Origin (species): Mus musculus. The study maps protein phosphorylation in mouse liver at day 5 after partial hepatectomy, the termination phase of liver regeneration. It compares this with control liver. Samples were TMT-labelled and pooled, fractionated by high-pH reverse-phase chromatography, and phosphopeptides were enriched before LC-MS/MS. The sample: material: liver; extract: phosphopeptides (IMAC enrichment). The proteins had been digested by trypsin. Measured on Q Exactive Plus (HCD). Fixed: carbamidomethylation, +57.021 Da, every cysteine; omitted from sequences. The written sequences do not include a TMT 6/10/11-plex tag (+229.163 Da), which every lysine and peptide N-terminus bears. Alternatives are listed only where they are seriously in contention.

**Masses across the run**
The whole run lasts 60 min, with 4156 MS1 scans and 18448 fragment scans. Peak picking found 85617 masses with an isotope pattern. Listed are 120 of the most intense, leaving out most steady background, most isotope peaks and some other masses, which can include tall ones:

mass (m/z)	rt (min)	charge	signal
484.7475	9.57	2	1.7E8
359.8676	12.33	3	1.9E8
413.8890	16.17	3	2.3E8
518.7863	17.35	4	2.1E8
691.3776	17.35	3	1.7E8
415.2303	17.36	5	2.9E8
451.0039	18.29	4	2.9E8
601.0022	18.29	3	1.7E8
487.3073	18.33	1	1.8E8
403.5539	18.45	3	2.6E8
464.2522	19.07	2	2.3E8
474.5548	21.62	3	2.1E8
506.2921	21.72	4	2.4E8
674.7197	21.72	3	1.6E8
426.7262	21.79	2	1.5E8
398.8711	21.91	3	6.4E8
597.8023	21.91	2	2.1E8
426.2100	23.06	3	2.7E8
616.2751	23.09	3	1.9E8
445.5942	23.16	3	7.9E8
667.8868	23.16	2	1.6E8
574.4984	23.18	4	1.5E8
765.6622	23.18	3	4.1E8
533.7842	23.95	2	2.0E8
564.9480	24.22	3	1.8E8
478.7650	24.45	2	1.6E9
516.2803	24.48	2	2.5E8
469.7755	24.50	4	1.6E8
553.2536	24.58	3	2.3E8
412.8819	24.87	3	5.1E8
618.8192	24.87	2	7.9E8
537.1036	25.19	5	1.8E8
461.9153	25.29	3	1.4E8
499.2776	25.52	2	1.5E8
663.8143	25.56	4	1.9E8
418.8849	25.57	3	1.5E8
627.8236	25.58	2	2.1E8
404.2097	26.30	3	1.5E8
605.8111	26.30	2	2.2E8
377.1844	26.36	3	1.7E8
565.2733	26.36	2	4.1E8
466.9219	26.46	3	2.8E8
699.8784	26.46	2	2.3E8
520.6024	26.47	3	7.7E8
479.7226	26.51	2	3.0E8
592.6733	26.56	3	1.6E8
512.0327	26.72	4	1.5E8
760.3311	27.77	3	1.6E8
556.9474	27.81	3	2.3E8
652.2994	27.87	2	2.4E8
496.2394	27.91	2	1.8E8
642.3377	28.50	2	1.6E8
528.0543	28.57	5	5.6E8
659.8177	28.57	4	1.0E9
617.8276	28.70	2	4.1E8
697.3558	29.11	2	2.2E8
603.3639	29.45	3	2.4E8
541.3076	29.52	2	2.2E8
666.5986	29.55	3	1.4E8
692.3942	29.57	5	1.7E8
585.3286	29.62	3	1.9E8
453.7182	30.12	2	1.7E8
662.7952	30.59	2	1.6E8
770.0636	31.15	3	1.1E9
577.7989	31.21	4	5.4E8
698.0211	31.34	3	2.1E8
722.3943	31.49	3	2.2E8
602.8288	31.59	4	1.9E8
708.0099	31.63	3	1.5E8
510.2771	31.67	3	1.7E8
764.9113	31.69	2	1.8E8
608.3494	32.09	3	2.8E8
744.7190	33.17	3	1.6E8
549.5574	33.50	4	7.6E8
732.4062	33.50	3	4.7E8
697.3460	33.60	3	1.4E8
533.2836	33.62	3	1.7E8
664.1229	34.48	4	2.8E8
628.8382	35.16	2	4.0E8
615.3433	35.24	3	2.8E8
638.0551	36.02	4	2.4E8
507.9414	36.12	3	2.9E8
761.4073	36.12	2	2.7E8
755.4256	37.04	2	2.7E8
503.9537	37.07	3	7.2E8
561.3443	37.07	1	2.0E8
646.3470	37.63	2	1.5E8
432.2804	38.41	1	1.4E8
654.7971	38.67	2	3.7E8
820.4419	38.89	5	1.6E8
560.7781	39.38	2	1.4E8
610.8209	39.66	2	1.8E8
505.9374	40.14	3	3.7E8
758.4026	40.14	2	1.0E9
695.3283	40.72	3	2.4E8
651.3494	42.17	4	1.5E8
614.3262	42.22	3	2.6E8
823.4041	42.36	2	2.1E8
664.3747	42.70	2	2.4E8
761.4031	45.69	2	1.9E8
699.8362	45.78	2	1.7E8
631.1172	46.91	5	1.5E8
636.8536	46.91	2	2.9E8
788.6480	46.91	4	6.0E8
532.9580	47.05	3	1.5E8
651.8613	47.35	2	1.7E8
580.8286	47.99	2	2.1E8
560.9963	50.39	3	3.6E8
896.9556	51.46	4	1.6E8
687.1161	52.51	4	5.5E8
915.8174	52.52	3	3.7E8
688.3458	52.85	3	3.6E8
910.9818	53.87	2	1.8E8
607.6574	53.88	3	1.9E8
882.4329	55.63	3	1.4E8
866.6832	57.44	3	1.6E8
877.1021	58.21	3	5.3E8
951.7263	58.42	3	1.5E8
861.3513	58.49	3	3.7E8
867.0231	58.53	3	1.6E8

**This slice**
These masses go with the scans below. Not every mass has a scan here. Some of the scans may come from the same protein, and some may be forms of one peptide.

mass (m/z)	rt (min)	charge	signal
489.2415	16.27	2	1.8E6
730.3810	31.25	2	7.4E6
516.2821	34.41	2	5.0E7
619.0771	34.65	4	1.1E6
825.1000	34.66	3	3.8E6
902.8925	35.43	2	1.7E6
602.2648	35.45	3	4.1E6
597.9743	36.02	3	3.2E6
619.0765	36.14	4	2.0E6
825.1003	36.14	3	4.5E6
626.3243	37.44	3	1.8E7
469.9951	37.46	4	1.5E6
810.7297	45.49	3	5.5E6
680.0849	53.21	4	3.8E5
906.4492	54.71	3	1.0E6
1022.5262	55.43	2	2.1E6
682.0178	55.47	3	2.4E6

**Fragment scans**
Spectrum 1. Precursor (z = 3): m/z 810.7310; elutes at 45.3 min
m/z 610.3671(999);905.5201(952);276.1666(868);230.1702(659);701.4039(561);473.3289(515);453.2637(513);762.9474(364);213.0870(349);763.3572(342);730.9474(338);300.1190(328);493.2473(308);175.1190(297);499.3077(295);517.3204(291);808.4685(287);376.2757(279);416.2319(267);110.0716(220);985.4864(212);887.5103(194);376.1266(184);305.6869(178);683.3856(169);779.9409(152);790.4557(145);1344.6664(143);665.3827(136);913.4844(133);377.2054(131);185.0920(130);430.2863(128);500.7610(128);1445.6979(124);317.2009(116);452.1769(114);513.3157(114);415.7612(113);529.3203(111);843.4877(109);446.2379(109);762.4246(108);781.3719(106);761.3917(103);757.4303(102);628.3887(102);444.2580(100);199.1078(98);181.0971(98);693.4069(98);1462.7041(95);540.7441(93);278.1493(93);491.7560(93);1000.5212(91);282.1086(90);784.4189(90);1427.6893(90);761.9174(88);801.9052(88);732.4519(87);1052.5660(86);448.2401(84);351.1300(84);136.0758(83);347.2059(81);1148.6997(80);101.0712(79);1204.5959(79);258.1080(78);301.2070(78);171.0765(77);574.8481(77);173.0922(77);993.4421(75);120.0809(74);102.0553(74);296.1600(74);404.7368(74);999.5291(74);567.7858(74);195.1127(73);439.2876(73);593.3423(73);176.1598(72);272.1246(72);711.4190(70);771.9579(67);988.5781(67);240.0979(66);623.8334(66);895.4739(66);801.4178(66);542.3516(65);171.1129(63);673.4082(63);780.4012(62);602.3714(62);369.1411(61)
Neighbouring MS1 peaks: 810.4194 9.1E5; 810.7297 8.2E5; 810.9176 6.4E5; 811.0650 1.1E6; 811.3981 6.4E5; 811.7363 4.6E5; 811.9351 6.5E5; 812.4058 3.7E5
Best hit: SLSPSPDSS(+79.97)TAADPPTPPQLR - doubtful, 30%; or SLSPS(+79.97)PDSSTAADPPTPPQLR - doubtful, 25%; or SLSPSPDSST(+79.97)AADPPTPPQLR - doubtful, 15%; or SLS(+79.97)PSPDSSTAADPPTPPQLR - doubtful, 15%
Fragment ions, taking the likeliest candidate: y5 = 610.3671, y8 = 905.5201, whole tag = 230.1702, b5 = 701.4039, y8++ = 453.2637, int SPD = 300.1190, y1 = 175.1190, b3-H2O = 499.3077, b3 = 517.3204, y7 = 808.4685, y8-H2O = 887.5103, y5++ = 305.6869, y7-H2O = 790.4557, b7 = 913.4844, b2 = 430.2863, b1 = 317.2009, y4 = 513.3157, y8-H2O++ = 444.2580, y6-H2O = 693.4069, int PPT-H2O = 278.1493, b8 = 1000.5212, int SPD-H2O = 282.1086, b13-H3PO4 = 1427.6893, y6-H2O++ = 347.2059, imm. Q = 101.0712, int AAD = 258.1080, int PPT = 296.1600, y7++ = 404.7368, y5-NH3 = 593.3423, int SPS = 272.1246, y6 = 711.4190, b7-H2O = 895.4739, a5 = 673.4082

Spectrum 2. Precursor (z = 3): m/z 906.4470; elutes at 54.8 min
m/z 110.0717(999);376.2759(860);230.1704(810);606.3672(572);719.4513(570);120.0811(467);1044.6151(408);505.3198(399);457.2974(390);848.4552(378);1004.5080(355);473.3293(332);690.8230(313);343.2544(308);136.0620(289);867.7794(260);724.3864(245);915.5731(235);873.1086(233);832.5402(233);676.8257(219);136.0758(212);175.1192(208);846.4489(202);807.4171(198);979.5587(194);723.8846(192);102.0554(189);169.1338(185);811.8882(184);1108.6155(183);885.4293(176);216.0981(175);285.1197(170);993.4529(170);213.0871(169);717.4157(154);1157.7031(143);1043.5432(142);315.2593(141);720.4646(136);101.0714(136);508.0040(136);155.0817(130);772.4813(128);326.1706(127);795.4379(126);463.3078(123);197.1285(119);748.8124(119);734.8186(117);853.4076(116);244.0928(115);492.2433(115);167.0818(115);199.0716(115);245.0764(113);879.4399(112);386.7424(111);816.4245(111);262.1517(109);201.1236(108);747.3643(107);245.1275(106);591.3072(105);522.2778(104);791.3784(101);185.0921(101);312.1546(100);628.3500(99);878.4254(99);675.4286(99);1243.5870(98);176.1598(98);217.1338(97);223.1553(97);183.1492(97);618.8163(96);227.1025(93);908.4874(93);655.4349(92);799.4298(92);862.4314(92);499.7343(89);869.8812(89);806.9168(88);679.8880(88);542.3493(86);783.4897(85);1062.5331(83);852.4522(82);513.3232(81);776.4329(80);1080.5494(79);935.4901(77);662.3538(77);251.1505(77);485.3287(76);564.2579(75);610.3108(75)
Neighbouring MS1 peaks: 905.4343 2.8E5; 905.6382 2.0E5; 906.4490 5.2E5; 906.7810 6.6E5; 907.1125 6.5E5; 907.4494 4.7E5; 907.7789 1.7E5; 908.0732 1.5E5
Best hit: INPYMSS(+79.97)PCHIEM(+15.99)ILTEK - confident, 98%
Fragment ions: imm. H = 110.0717, y1 = 376.2759, whole tag = 230.1704, y3 = 606.3672, y4 = 719.4513, y7-CH4SO = 1044.6151, y2 = 505.3198, b2 = 457.2974, b5 = 848.4552, b7-H3PO4 = 1004.5080, b1 = 343.2544, y6-CH4SO = 915.5731, y5 = 832.5402, imm. Y = 136.0758, imm. E = 102.0554, y7 = 1108.6155, b4 = 717.4157, y8-CH4SO = 1157.7031, a1 = 315.2593, b10++ = 748.8124, b12++ = 869.8812, y9++ = 679.8880, b6 = 935.4901

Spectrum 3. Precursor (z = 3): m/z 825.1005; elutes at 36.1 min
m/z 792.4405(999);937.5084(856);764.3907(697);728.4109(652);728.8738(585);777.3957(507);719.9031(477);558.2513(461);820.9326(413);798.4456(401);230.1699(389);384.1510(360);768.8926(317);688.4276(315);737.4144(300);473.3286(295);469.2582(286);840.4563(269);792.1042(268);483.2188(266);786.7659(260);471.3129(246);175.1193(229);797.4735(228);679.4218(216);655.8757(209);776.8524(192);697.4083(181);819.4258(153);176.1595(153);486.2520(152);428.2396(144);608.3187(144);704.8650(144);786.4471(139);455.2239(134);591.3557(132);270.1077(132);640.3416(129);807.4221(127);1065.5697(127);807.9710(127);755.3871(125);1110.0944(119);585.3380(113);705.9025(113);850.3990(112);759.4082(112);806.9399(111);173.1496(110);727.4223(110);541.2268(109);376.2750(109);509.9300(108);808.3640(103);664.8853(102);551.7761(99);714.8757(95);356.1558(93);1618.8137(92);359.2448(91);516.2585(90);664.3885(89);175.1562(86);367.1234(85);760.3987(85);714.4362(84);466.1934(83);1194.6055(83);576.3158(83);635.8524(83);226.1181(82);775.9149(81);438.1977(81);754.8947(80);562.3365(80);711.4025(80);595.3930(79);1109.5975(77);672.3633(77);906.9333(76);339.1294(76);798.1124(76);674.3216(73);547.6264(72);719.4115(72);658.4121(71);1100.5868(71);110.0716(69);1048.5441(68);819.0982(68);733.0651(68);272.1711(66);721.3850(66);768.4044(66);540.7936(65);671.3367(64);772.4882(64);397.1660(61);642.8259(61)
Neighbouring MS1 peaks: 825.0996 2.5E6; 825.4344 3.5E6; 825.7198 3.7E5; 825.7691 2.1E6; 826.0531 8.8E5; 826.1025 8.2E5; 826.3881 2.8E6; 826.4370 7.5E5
Best hit: S(+79.97)TKPQAQEQPPASPEALR - fairly confident, 90%; or ST(+79.97)KPQAQEQPPASPEALR - doubtful, 10%
Fragment ions, taking the likeliest candidate: precursor-H3PO4+++ = 792.4405, y9 = 937.5084, b9-H3PO4++ = 719.9031, whole tag = 230.1699, b9++ = 768.8926, y9++ = 469.2582, y8 = 840.4563, int QEQP = 483.2188, y1 = 175.1193, b8-H3PO4++ = 655.8757, precursor-NH3+++ = 819.4258, b3++ = 428.2396, b8++ = 704.8650, b7-H3PO4++ = 591.3557, b7++ = 640.3416, y10 = 1065.5697, y5 = 585.3380, y15 = 1618.8137, y3 = 359.2448, y11 = 1194.6055, b6++ = 576.3158, y6 = 672.3633, y10-NH3 = 1048.5441, precursor-H2O+++ = 819.0982, b5++ = 540.7936, b1 = 397.1660

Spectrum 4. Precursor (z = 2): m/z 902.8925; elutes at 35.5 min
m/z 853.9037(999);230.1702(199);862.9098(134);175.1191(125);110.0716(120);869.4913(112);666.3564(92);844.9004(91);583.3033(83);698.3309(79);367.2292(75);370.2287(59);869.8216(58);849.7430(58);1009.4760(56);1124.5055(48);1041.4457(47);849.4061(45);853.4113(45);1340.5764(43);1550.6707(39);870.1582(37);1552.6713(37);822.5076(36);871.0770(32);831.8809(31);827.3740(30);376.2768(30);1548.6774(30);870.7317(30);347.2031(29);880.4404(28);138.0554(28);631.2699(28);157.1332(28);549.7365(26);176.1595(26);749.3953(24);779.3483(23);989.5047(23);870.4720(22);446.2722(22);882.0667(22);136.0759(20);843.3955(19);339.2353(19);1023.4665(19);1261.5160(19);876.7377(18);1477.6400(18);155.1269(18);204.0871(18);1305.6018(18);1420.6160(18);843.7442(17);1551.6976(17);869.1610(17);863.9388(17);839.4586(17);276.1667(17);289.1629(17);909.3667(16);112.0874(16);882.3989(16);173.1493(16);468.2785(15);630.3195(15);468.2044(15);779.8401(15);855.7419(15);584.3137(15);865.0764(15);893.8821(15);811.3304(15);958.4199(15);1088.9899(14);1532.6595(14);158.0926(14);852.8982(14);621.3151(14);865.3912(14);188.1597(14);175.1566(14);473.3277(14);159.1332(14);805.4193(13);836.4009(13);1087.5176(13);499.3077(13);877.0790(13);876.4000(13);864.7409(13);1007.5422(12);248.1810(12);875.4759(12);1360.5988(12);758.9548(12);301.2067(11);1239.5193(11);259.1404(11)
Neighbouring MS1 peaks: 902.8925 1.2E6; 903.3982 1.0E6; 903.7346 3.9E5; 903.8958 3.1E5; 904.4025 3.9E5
Best hit: HTDDEMT(+79.97)GYVATR - confident, 99%
Fragment ions: precursor-H3PO4++ = 853.9037, whole tag = 230.1702, y1 = 175.1191, imm. H = 110.0716, y6 = 666.3564, b3 = 583.3033, b4 = 698.3309, b1 = 367.2292, y9-H3PO4 = 1009.4760, y10-H3PO4 = 1124.5055, b7-H3PO4 = 1041.4457, y12-H3PO4 = 1340.5764, b5 = 827.3740, y3 = 347.2031, y8-H3PO4 = 880.4404, b9-H3PO4++ = 631.2699, b8-H3PO4++ = 549.7365, y7-H3PO4 = 749.3953, y4 = 446.2722, imm. Y = 136.0759, a1 = 339.2353, y2 = 276.1667, imm. R-NH3 = 112.0874, b2 = 468.2785, precursor-H2O++ = 893.8821, b6 = 958.4199, y1-NH3 = 158.0926, b10-H3PO4 = 1360.5988, y2-NH3 = 259.1404

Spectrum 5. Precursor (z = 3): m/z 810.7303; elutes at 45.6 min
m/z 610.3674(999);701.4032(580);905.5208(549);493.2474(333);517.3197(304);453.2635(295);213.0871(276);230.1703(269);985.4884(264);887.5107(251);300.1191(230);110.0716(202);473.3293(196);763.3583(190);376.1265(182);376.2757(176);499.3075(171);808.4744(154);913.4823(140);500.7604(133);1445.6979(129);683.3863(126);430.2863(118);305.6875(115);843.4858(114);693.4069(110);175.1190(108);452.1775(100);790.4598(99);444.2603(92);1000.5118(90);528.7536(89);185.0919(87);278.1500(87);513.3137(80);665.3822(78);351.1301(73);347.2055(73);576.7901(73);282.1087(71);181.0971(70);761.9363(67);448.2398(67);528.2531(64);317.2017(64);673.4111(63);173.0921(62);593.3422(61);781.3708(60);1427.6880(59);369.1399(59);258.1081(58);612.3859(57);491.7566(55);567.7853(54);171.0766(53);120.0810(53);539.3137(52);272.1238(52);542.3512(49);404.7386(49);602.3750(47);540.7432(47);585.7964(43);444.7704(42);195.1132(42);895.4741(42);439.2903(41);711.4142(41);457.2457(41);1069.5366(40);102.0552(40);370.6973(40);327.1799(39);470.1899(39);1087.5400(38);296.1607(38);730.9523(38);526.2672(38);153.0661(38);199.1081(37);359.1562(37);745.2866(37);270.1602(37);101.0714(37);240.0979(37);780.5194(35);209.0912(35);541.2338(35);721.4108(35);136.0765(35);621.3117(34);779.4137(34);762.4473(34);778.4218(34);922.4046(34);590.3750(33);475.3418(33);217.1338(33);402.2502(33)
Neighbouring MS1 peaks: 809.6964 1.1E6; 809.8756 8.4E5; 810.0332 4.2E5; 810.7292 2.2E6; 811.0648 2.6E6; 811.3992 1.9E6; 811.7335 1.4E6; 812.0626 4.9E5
Best hit: SLSPSPDSST(+79.97)AADPPTPPQLR - tentative, 50%; or SLSPSPDSS(+79.97)TAADPPTPPQLR - doubtful, 35%; or SLSPSPDS(+79.97)STAADPPTPPQLR - doubtful, 5%
Fragment ions, taking the likeliest candidate: y5 = 610.3674, b5 = 701.4032, y8 = 905.5208, b3 = 517.3197, y8++ = 453.2635, int PD = 213.0871, whole tag = 230.1703, y8-H2O = 887.5107, int SPD = 300.1191, b3-H2O = 499.3075, y7 = 808.4744, b7 = 913.4823, b5-H2O = 683.3863, b2 = 430.2863, y5++ = 305.6875, y6-H2O = 693.4069, y1 = 175.1190, y7-H2O = 790.4598, y8-H2O++ = 444.2603, b8 = 1000.5118, int SP = 185.0919, int PPT-H2O = 278.1500, y4 = 513.3137, y6-H2O++ = 347.2055, int SPD-H2O = 282.1087, int PT-H2O = 181.0971, b1 = 317.2017, a5 = 673.4111, y5-NH3 = 593.3422, b13-H3PO4 = 1427.6880, int AAD = 258.1081, int SPS = 272.1238, y7++ = 404.7386, int PP = 195.1132, b7-H2O = 895.4741, y6 = 711.4142, b9-H2O = 1069.5366, b9 = 1087.5400, int PPT = 296.1607, int PT = 199.1081, imm. Q = 101.0714

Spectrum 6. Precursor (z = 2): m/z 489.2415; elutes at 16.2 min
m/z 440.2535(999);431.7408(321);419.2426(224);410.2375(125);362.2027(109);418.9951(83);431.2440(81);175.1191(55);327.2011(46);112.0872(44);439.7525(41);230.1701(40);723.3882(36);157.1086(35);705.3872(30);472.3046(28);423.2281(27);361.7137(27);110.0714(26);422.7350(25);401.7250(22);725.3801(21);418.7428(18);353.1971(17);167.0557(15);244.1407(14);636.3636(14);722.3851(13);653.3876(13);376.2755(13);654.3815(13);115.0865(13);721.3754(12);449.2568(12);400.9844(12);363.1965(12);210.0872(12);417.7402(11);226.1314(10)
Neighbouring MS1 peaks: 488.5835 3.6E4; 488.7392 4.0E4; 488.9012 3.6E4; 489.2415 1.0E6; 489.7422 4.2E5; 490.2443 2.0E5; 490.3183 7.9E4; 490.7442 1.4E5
Best hit: none found

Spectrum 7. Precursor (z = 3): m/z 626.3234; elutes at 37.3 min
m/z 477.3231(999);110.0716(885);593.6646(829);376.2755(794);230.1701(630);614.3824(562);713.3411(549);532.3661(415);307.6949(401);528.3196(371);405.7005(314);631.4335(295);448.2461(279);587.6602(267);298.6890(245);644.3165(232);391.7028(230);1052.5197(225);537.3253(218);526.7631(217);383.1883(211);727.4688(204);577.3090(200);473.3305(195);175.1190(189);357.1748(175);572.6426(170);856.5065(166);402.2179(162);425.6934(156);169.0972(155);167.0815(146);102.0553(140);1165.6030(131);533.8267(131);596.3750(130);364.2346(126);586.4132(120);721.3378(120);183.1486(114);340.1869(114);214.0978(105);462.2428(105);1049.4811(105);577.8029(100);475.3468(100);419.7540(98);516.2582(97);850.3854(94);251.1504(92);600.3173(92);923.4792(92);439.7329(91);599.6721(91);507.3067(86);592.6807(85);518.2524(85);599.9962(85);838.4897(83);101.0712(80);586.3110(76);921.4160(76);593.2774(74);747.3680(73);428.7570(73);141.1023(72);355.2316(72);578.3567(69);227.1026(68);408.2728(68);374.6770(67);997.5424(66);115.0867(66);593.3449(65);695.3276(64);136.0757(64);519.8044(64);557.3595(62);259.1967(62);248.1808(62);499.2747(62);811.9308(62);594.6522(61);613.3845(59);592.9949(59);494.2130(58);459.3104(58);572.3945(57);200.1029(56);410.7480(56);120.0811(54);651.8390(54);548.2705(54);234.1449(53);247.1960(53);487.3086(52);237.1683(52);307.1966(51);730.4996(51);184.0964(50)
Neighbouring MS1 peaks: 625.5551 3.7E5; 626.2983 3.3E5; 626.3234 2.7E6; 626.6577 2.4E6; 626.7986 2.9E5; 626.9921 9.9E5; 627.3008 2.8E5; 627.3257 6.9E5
Best hit: GDNQS(+79.97)PIELHTK - confident, 99%
Fragment ions: y2 = 477.3231, imm. H = 110.0716, precursor-H3PO4+++ = 593.6646, y1 = 376.2755, whole tag = 230.1701, y3 = 614.3824, b5-H3PO4 = 713.3411, y3++ = 307.6949, y3-H2O++ = 298.6890, b4 = 644.3165, b8-H3PO4 = 1052.5197, y4 = 727.4688, y5 = 856.5065, b2 = 402.2179, imm. E = 102.0553, b9-H3PO4 = 1165.6030, y7++ = 533.8267, y3-H2O = 596.3750, y4++ = 364.2346, int PIE = 340.1869, y5-H2O++ = 419.7540, b3 = 516.2582, int LH = 251.1504, b7-H3PO4 = 923.4792, y5-H2O = 838.4897, imm. Q = 101.0712, y5++ = 428.7570, y4-H2O++ = 355.2316, a1 = 259.1967, y2-H2O = 459.3104, b10-H3PO4++ = 651.8390

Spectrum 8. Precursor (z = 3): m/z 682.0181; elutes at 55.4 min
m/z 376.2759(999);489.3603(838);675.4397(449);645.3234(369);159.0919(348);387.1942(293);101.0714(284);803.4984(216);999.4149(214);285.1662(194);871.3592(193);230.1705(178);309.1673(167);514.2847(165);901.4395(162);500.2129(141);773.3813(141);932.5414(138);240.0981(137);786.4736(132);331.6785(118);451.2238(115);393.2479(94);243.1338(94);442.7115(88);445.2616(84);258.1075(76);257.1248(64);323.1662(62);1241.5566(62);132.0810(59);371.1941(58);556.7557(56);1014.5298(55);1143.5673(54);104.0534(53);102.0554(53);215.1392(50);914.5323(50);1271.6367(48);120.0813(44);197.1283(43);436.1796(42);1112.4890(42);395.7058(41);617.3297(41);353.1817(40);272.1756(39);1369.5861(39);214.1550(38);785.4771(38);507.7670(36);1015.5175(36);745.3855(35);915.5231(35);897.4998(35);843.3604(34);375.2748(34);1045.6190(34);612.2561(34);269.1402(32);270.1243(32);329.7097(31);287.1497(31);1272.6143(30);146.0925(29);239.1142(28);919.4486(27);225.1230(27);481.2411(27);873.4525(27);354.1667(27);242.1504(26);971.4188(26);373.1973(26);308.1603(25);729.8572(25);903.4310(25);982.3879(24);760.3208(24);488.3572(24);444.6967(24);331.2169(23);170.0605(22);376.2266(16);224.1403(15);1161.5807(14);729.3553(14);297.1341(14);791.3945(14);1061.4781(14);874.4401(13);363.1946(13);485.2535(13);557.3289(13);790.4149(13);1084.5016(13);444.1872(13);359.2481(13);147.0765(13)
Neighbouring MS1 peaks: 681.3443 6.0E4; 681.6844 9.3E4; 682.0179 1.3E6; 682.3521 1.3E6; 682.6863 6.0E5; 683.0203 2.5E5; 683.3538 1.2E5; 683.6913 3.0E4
Best hit: TNS(+79.97)MQQLEQWIK - confident, 99%
Fragment ions: y1 = 376.2759, y2 = 489.3603, y3 = 675.4397, b4-H3PO4 = 645.3234, imm. W = 159.0919, imm. Q = 101.0714, y4 = 803.4984, b6 = 999.4149, b5 = 871.3592, whole tag = 230.1705, b3-H3PO4 = 514.2847, b6-H3PO4 = 901.4395, b5-H3PO4 = 773.3813, y5 = 932.5414, int EQ-H2O = 240.0981, y4-NH3 = 786.4736, int LE = 243.1338, b2 = 445.2616, int EQ = 258.1075, int QQ = 257.1248, b8 = 1241.5566, int QLE = 371.1941, b7-H3PO4 = 1014.5298, b8-H3PO4 = 1143.5673, imm. M = 104.0534, imm. E = 102.0554, int LE-CO = 215.1392, y5-H2O = 914.5323, b9-H3PO4 = 1271.6367, b7 = 1112.4890, int QLE-H2O = 353.1817, b9 = 1369.5861, int QL-CO = 214.1550, y5-NH3 = 915.5231, a5 = 843.3604, y6 = 1045.6190, b3 = 612.2561, y3-NH3++ = 329.7097, int LE-H2O = 225.1230, int QL = 242.1504, a6 = 971.4188, b6-NH3 = 982.3879, b1 = 331.2169, y10-H2O++ = 791.3945, a7 = 1084.5016, int EQW = 444.1872, y1-NH3 = 359.2481

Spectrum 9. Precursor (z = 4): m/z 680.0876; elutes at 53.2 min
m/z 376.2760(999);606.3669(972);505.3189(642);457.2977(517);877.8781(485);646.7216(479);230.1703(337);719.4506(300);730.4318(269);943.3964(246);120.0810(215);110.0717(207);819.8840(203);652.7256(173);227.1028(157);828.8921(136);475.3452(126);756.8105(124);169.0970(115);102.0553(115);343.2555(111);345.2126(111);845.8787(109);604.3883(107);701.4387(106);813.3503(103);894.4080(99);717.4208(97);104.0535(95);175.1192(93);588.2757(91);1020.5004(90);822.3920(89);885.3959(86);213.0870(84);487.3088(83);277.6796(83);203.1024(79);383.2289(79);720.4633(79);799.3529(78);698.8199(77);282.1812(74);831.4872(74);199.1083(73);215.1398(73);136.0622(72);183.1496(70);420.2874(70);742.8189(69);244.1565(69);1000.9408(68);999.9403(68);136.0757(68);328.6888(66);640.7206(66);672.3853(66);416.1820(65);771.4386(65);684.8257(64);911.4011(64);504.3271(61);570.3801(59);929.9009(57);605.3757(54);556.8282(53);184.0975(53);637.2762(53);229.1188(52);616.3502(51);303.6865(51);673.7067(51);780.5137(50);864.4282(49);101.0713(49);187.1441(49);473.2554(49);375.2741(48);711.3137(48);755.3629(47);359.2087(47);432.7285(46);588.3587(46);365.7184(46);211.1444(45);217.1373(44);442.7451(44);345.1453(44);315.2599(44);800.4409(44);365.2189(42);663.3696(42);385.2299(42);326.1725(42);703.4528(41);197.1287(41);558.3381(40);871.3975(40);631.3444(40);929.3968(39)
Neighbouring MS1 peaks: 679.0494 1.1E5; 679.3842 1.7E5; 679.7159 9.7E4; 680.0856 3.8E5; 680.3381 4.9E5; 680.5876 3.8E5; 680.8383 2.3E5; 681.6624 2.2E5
The same neutral mass as scan 2, at another charge, but 2 min earlier. A modification may sit on another residue here, which would move the fragments between the two sites. Recurring here: scan 2's b1, b2, b4, y1, y2, y3 and y4.
Best hit: INPYM(+15.99)SS(+79.97)PCHIEMILTEK - leaning, 80%; or INPYM(+15.99)S(+79.97)SPCHIEMILTEK - doubtful, 20%
Fragment ions, taking the likeliest candidate: y1 = 376.2760, y3 = 606.3669, y2 = 505.3189, b2 = 457.2977, b12++ = 877.8781, whole tag = 230.1703, y4 = 719.4506, b13++ = 943.3964, imm. H = 110.0717, b12-H3PO4++ = 828.8921, b10++ = 756.8105, imm. E = 102.0553, b1 = 343.2555, y4-H2O = 701.4387, b11++ = 813.3503, b13-H3PO4++ = 894.4080, b4 = 717.4208, imm. M = 104.0535, b7-H3PO4 = 1020.5004, y2-H2O = 487.3088, int LT = 215.1398, y2-H2O++ = 244.1565, b14++ = 999.9403, imm. Y = 136.0757, int PCHIE = 637.2762, y3++ = 303.6865, int LT-CO = 187.1441, y3-H2O = 588.3587, a1 = 315.2599, y9-NH3++ = 663.3696, int LT-H2O = 197.1287

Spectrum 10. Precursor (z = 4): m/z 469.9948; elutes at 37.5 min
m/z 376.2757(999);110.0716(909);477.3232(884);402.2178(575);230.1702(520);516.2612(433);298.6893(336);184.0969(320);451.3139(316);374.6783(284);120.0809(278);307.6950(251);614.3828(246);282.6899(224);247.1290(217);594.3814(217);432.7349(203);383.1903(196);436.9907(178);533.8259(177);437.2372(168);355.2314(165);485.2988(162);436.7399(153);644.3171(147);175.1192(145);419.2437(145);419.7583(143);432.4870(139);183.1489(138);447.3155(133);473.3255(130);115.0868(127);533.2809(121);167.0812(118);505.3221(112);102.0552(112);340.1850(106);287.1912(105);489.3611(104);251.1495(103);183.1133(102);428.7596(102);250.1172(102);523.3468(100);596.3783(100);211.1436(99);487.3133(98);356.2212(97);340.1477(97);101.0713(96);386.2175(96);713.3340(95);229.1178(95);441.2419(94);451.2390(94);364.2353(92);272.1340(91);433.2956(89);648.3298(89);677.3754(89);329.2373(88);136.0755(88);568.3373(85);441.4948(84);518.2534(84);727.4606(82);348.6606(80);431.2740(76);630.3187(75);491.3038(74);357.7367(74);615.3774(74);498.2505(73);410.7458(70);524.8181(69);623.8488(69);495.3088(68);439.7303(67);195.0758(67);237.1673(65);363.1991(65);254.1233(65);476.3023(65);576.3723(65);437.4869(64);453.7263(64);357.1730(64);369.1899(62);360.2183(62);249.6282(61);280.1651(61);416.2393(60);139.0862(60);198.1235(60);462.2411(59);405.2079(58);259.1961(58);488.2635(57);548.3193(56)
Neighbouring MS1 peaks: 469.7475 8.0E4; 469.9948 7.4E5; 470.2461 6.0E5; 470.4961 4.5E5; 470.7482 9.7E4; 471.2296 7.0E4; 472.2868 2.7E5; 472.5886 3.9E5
The same neutral mass as scan 7, at another charge and at about the same time. Shared peaks include that scan's y1, y2, y3, y3++, y4, y4++, y5++ and y7++.
Best hit: GDNQS(+79.97)PIELHTK - confident, 99%
Fragment ions: y1 = 376.2757, imm. H = 110.0716, y2 = 477.3232, b2 = 402.2178, whole tag = 230.1702, b3 = 516.2612, y3-H2O++ = 298.6893, y3++ = 307.6950, y3 = 614.3828, y7++ = 533.8259, y4-H2O++ = 355.2314, y6++ = 485.2988, b4 = 644.3171, int PI-CO = 183.1489, imm. E = 102.0552, int PIE = 340.1850, b1 = 287.1912, int LH = 251.1495, y5++ = 428.7596, y3-H2O = 596.3783, int PI = 211.1436, y7+++ = 356.2212, imm. Q = 101.0713, b5-H3PO4 = 713.3340, y4++ = 364.2353, y8-H3PO4++ = 568.3373, y4 = 727.4606, b3-H2O = 498.2505, y7-H2O++ = 524.8181, a1 = 259.1961, a3 = 488.2635

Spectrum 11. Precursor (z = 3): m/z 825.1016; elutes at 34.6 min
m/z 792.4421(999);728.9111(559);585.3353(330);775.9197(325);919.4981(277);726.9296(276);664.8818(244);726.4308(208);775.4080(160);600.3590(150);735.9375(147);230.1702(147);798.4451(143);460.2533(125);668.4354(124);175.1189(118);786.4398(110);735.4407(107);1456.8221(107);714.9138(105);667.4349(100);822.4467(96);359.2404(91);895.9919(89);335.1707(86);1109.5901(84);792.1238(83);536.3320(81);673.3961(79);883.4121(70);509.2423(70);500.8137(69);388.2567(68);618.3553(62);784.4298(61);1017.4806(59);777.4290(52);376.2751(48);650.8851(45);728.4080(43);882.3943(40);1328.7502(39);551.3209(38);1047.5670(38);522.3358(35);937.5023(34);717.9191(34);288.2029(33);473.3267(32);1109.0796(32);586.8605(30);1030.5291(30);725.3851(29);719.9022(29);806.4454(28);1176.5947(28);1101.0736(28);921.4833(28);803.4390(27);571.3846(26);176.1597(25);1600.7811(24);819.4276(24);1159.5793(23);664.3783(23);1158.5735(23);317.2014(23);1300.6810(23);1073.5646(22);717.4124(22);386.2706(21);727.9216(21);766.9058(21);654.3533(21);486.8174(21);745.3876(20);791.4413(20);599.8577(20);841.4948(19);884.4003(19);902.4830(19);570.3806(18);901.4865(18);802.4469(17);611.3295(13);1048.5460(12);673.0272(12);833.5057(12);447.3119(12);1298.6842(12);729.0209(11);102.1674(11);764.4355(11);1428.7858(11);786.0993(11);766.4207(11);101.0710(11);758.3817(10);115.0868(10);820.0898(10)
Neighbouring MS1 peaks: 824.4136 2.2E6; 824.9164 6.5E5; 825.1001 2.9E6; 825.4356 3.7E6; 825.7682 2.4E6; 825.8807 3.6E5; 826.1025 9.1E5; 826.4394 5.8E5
Same precursor as scan 3. A modification may sit on another residue here, which would move the fragments between the two sites. Recurring here: scan 3's y1, y3 and y5.
Best hit: STKPQAQEQPPAS(+79.97)PEALR - confident, 99%
Fragment ions: precursor-H3PO4+++ = 792.4421, b9++ = 728.9111, y5 = 585.3353, y9-H3PO4 = 919.4981, b8++ = 664.8818, b7++ = 600.3590, whole tag = 230.1702, y9-H3PO4++ = 460.2533, y1 = 175.1189, b9 = 1456.8221, y8-H3PO4 = 822.4467, y3 = 359.2404, b13-H3PO4++ = 895.9919, b6++ = 536.3320, y9++ = 509.2423, b5++ = 500.8137, b3++ = 388.2567, y9 = 1017.4806, b8 = 1328.7502, y10-H3PO4 = 1047.5670, y2 = 288.2029, b9-H2O++ = 719.9022, y11-H3PO4 = 1176.5947, precursor-NH3+++ = 819.4276, b1 = 317.2014, y6-H3PO4 = 654.3533, imm. Q = 101.0710

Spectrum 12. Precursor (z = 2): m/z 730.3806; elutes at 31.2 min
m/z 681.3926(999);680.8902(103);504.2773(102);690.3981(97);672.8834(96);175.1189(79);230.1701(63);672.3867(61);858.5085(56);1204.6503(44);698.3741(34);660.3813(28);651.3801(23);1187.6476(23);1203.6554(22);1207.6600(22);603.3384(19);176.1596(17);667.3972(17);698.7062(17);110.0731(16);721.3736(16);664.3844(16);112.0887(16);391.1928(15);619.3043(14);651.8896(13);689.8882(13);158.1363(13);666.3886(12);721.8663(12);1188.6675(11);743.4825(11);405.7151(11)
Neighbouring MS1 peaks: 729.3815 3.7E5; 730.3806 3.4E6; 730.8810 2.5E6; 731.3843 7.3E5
Best hit: S(+79.97)KSDLSER - tentative, 50%; or SKS(+79.97)DLSER - tentative, 50%
Fragment ions, taking the likeliest candidate: precursor-H3PO4++ = 681.3926, y4 = 504.2773, y1 = 175.1189, whole tag = 230.1701, b4-H3PO4 = 858.5085, b7-H3PO4 = 1187.6476, precursor-H2O++ = 721.3736, y3 = 391.1928, y5 = 619.3043, precursor-NH3++ = 721.8663, b3-H3PO4 = 743.4825

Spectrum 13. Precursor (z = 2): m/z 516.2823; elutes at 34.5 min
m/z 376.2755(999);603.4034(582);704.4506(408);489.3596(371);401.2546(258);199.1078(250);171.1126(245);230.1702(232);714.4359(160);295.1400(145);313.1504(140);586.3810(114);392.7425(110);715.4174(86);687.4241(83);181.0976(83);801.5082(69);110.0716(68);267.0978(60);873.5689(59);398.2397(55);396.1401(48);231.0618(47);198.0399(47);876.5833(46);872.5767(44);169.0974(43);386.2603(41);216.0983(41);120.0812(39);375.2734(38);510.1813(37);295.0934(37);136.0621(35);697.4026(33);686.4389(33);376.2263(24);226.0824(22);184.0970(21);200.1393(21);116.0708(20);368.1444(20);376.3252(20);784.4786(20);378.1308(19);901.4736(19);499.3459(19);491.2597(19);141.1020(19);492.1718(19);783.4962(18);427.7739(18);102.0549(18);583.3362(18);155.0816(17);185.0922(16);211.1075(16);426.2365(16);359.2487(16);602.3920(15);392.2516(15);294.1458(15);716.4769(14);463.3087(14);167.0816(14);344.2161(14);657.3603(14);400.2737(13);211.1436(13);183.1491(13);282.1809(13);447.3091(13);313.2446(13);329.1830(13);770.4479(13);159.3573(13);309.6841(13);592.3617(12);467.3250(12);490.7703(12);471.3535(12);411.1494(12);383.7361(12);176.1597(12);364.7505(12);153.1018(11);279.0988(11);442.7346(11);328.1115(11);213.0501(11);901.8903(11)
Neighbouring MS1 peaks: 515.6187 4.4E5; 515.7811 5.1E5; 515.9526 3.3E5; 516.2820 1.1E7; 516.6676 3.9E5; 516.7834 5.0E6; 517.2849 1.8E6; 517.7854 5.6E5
Best hit: no reliable match

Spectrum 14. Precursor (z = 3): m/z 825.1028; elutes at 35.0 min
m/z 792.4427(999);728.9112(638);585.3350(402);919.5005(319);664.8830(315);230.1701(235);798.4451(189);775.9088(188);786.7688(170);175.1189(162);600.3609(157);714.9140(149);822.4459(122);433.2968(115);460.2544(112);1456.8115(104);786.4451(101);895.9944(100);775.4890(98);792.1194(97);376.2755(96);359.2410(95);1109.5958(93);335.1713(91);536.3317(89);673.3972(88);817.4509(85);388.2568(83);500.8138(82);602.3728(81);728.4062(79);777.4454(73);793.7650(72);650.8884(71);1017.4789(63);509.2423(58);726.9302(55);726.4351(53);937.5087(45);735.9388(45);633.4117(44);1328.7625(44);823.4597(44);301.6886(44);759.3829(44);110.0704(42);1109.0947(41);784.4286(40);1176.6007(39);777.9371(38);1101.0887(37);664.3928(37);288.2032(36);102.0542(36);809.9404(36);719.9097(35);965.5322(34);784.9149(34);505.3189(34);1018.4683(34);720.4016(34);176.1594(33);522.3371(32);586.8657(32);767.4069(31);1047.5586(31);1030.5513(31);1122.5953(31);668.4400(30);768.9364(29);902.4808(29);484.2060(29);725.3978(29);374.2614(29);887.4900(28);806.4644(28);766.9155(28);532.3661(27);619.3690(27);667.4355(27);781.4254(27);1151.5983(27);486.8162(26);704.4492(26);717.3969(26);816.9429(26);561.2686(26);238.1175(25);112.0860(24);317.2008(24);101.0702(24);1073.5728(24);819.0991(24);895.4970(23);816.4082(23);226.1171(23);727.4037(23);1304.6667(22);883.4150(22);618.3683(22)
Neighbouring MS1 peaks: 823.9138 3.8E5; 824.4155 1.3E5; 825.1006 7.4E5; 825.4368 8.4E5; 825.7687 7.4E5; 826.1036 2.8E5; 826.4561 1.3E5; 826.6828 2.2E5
The same precursor as scan 11 and at about the same time. The peaks in common include scan 11's b9, b9++, y1, y2, y3, y5, y9 and y9++.
Best hit: STKPQAQEQPPAS(+79.97)PEALR - confident, 99%
Fragment ions: precursor-H3PO4+++ = 792.4427, b9++ = 728.9112, y5 = 585.3350, y9-H3PO4 = 919.5005, b8++ = 664.8830, whole tag = 230.1701, y1 = 175.1189, b7++ = 600.3609, y8-H3PO4 = 822.4459, y9-H3PO4++ = 460.2544, b9 = 1456.8115, b13-H3PO4++ = 895.9944, y3 = 359.2410, b6++ = 536.3317, b11-NH3++ = 817.4509, b3++ = 388.2568, b5++ = 500.8138, b10++ = 777.4454, y9 = 1017.4789, y9++ = 509.2423, b8 = 1328.7625, y11-H3PO4 = 1176.6007, y2 = 288.2032, imm. E = 102.0542, b9-H2O++ = 719.9097, b9-NH3++ = 720.4016, y10-H3PO4 = 1047.5586, y7-H3PO4 = 725.3978, imm. R-NH3 = 112.0860, b1 = 317.2008, imm. Q = 101.0702, precursor-H2O+++ = 819.0991, int PQ = 226.1171, y12-H3PO4 = 1304.6667

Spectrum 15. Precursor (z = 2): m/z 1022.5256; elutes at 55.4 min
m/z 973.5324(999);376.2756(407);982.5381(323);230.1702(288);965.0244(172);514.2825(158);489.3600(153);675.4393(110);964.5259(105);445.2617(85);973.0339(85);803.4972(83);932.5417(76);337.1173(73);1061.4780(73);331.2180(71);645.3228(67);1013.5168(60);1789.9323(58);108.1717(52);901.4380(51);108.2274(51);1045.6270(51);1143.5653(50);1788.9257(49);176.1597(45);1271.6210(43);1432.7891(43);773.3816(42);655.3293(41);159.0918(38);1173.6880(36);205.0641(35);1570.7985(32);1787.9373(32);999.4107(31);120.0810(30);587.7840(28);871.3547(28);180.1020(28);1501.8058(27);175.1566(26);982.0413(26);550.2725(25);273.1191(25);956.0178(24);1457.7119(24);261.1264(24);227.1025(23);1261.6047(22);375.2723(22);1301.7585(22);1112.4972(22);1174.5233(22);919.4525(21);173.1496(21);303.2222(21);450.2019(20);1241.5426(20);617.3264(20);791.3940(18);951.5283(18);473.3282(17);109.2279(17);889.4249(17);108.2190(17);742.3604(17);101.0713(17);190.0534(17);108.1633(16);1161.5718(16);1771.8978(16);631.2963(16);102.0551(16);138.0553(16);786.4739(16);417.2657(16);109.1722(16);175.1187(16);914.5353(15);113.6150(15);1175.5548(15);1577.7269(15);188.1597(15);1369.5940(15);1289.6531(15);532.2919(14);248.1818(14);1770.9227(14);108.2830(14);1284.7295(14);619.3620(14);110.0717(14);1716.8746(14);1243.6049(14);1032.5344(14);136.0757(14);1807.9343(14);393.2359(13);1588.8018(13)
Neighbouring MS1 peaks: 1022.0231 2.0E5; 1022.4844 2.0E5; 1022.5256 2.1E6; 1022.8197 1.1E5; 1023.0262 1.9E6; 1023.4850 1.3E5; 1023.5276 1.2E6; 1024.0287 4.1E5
Same neutral mass as scan 8, at another charge and at about the same time. Recurring here: scan 8's b8, b9, y1, y2, y3, y4, y5 and y6.
Best hit: TNS(+79.97)MQQLEQWIK - confident, 99%
Fragment ions: precursor-H3PO4++ = 973.5324, y1 = 376.2756, whole tag = 230.1702, b3-H3PO4 = 514.2825, y2 = 489.3600, y3 = 675.4393, b2 = 445.2617, y4 = 803.4972, y5 = 932.5417, b1 = 331.2180, b4-H3PO4 = 645.3228, precursor-H2O++ = 1013.5168, b6-H3PO4 = 901.4380, y6 = 1045.6270, b8-H3PO4 = 1143.5653, b9-H3PO4 = 1271.6210, y9 = 1432.7891, b5-H3PO4 = 773.3816, imm. W = 159.0918, y7 = 1173.6880, b11-H3PO4 = 1570.7985, b6 = 999.4107, b5 = 871.3547, y10-H3PO4 = 1501.8058, b10-H3PO4 = 1457.7119, y8 = 1301.7585, b7 = 1112.4972, a1 = 303.2222, b8 = 1241.5426, y10-H2O++ = 791.3940, imm. Q = 101.0713, imm. E = 102.0551, y4-NH3 = 786.4739, a2 = 417.2657, y5-H2O = 914.5353, b9 = 1369.5940, y8-NH3 = 1284.7295

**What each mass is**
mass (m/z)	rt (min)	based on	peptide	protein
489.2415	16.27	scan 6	unknown	-
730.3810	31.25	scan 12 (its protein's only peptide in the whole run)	S(+79.97)KSDLSER (site uncertain)	Fam110a (rests on one peptide)
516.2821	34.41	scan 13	unknown	-
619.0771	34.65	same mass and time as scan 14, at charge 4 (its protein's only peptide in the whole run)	STKPQAQEQPPAS(+79.97)PEALR	Prodh (rests on one peptide)
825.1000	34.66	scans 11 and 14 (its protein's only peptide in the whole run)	STKPQAQEQPPAS(+79.97)PEALR	Prodh (rests on one peptide)
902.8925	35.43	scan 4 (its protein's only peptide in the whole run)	HTDDEMT(+79.97)GYVATR	Mapk14 (rests on one peptide)
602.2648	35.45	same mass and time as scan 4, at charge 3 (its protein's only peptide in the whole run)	HTDDEMT(+79.97)GYVATR	Mapk14 (rests on one peptide)
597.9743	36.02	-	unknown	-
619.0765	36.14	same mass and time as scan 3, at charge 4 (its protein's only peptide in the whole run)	S(+79.97)TKPQAQEQPPASPEALR (site uncertain)	Prodh (rests on one peptide)
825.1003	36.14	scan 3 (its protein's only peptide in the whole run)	S(+79.97)TKPQAQEQPPASPEALR (site uncertain)	Prodh (rests on one peptide)
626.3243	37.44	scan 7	GDNQS(+79.97)PIELHTK	Ca3
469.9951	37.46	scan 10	GDNQS(+79.97)PIELHTK	Ca3
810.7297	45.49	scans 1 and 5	SLSPSPDSST(+79.97)AADPPTPPQLR (site uncertain)	Plekha5
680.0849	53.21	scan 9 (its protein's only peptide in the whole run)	INPYM(+15.99)SS(+79.97)PCHIEMILTEK (site uncertain)	Rpl17 (rests on one peptide)
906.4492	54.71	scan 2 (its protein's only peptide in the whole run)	INPYMSS(+79.97)PCHIEM(+15.99)ILTEK	Rpl17 (rests on one peptide)
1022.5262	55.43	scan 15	TNS(+79.97)MQQLEQWIK	Plekha5
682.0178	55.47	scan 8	TNS(+79.97)MQQLEQWIK	Plekha5

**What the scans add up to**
- Scans 5, 8 and 15: 2 peptides of Pleckstrin homology domain containing, family A member 5 (Plekha5, E9Q6H8). These scans cover residues 415-426 and 1241-1261 of its 1269 residues. Scan 1 may belong here too.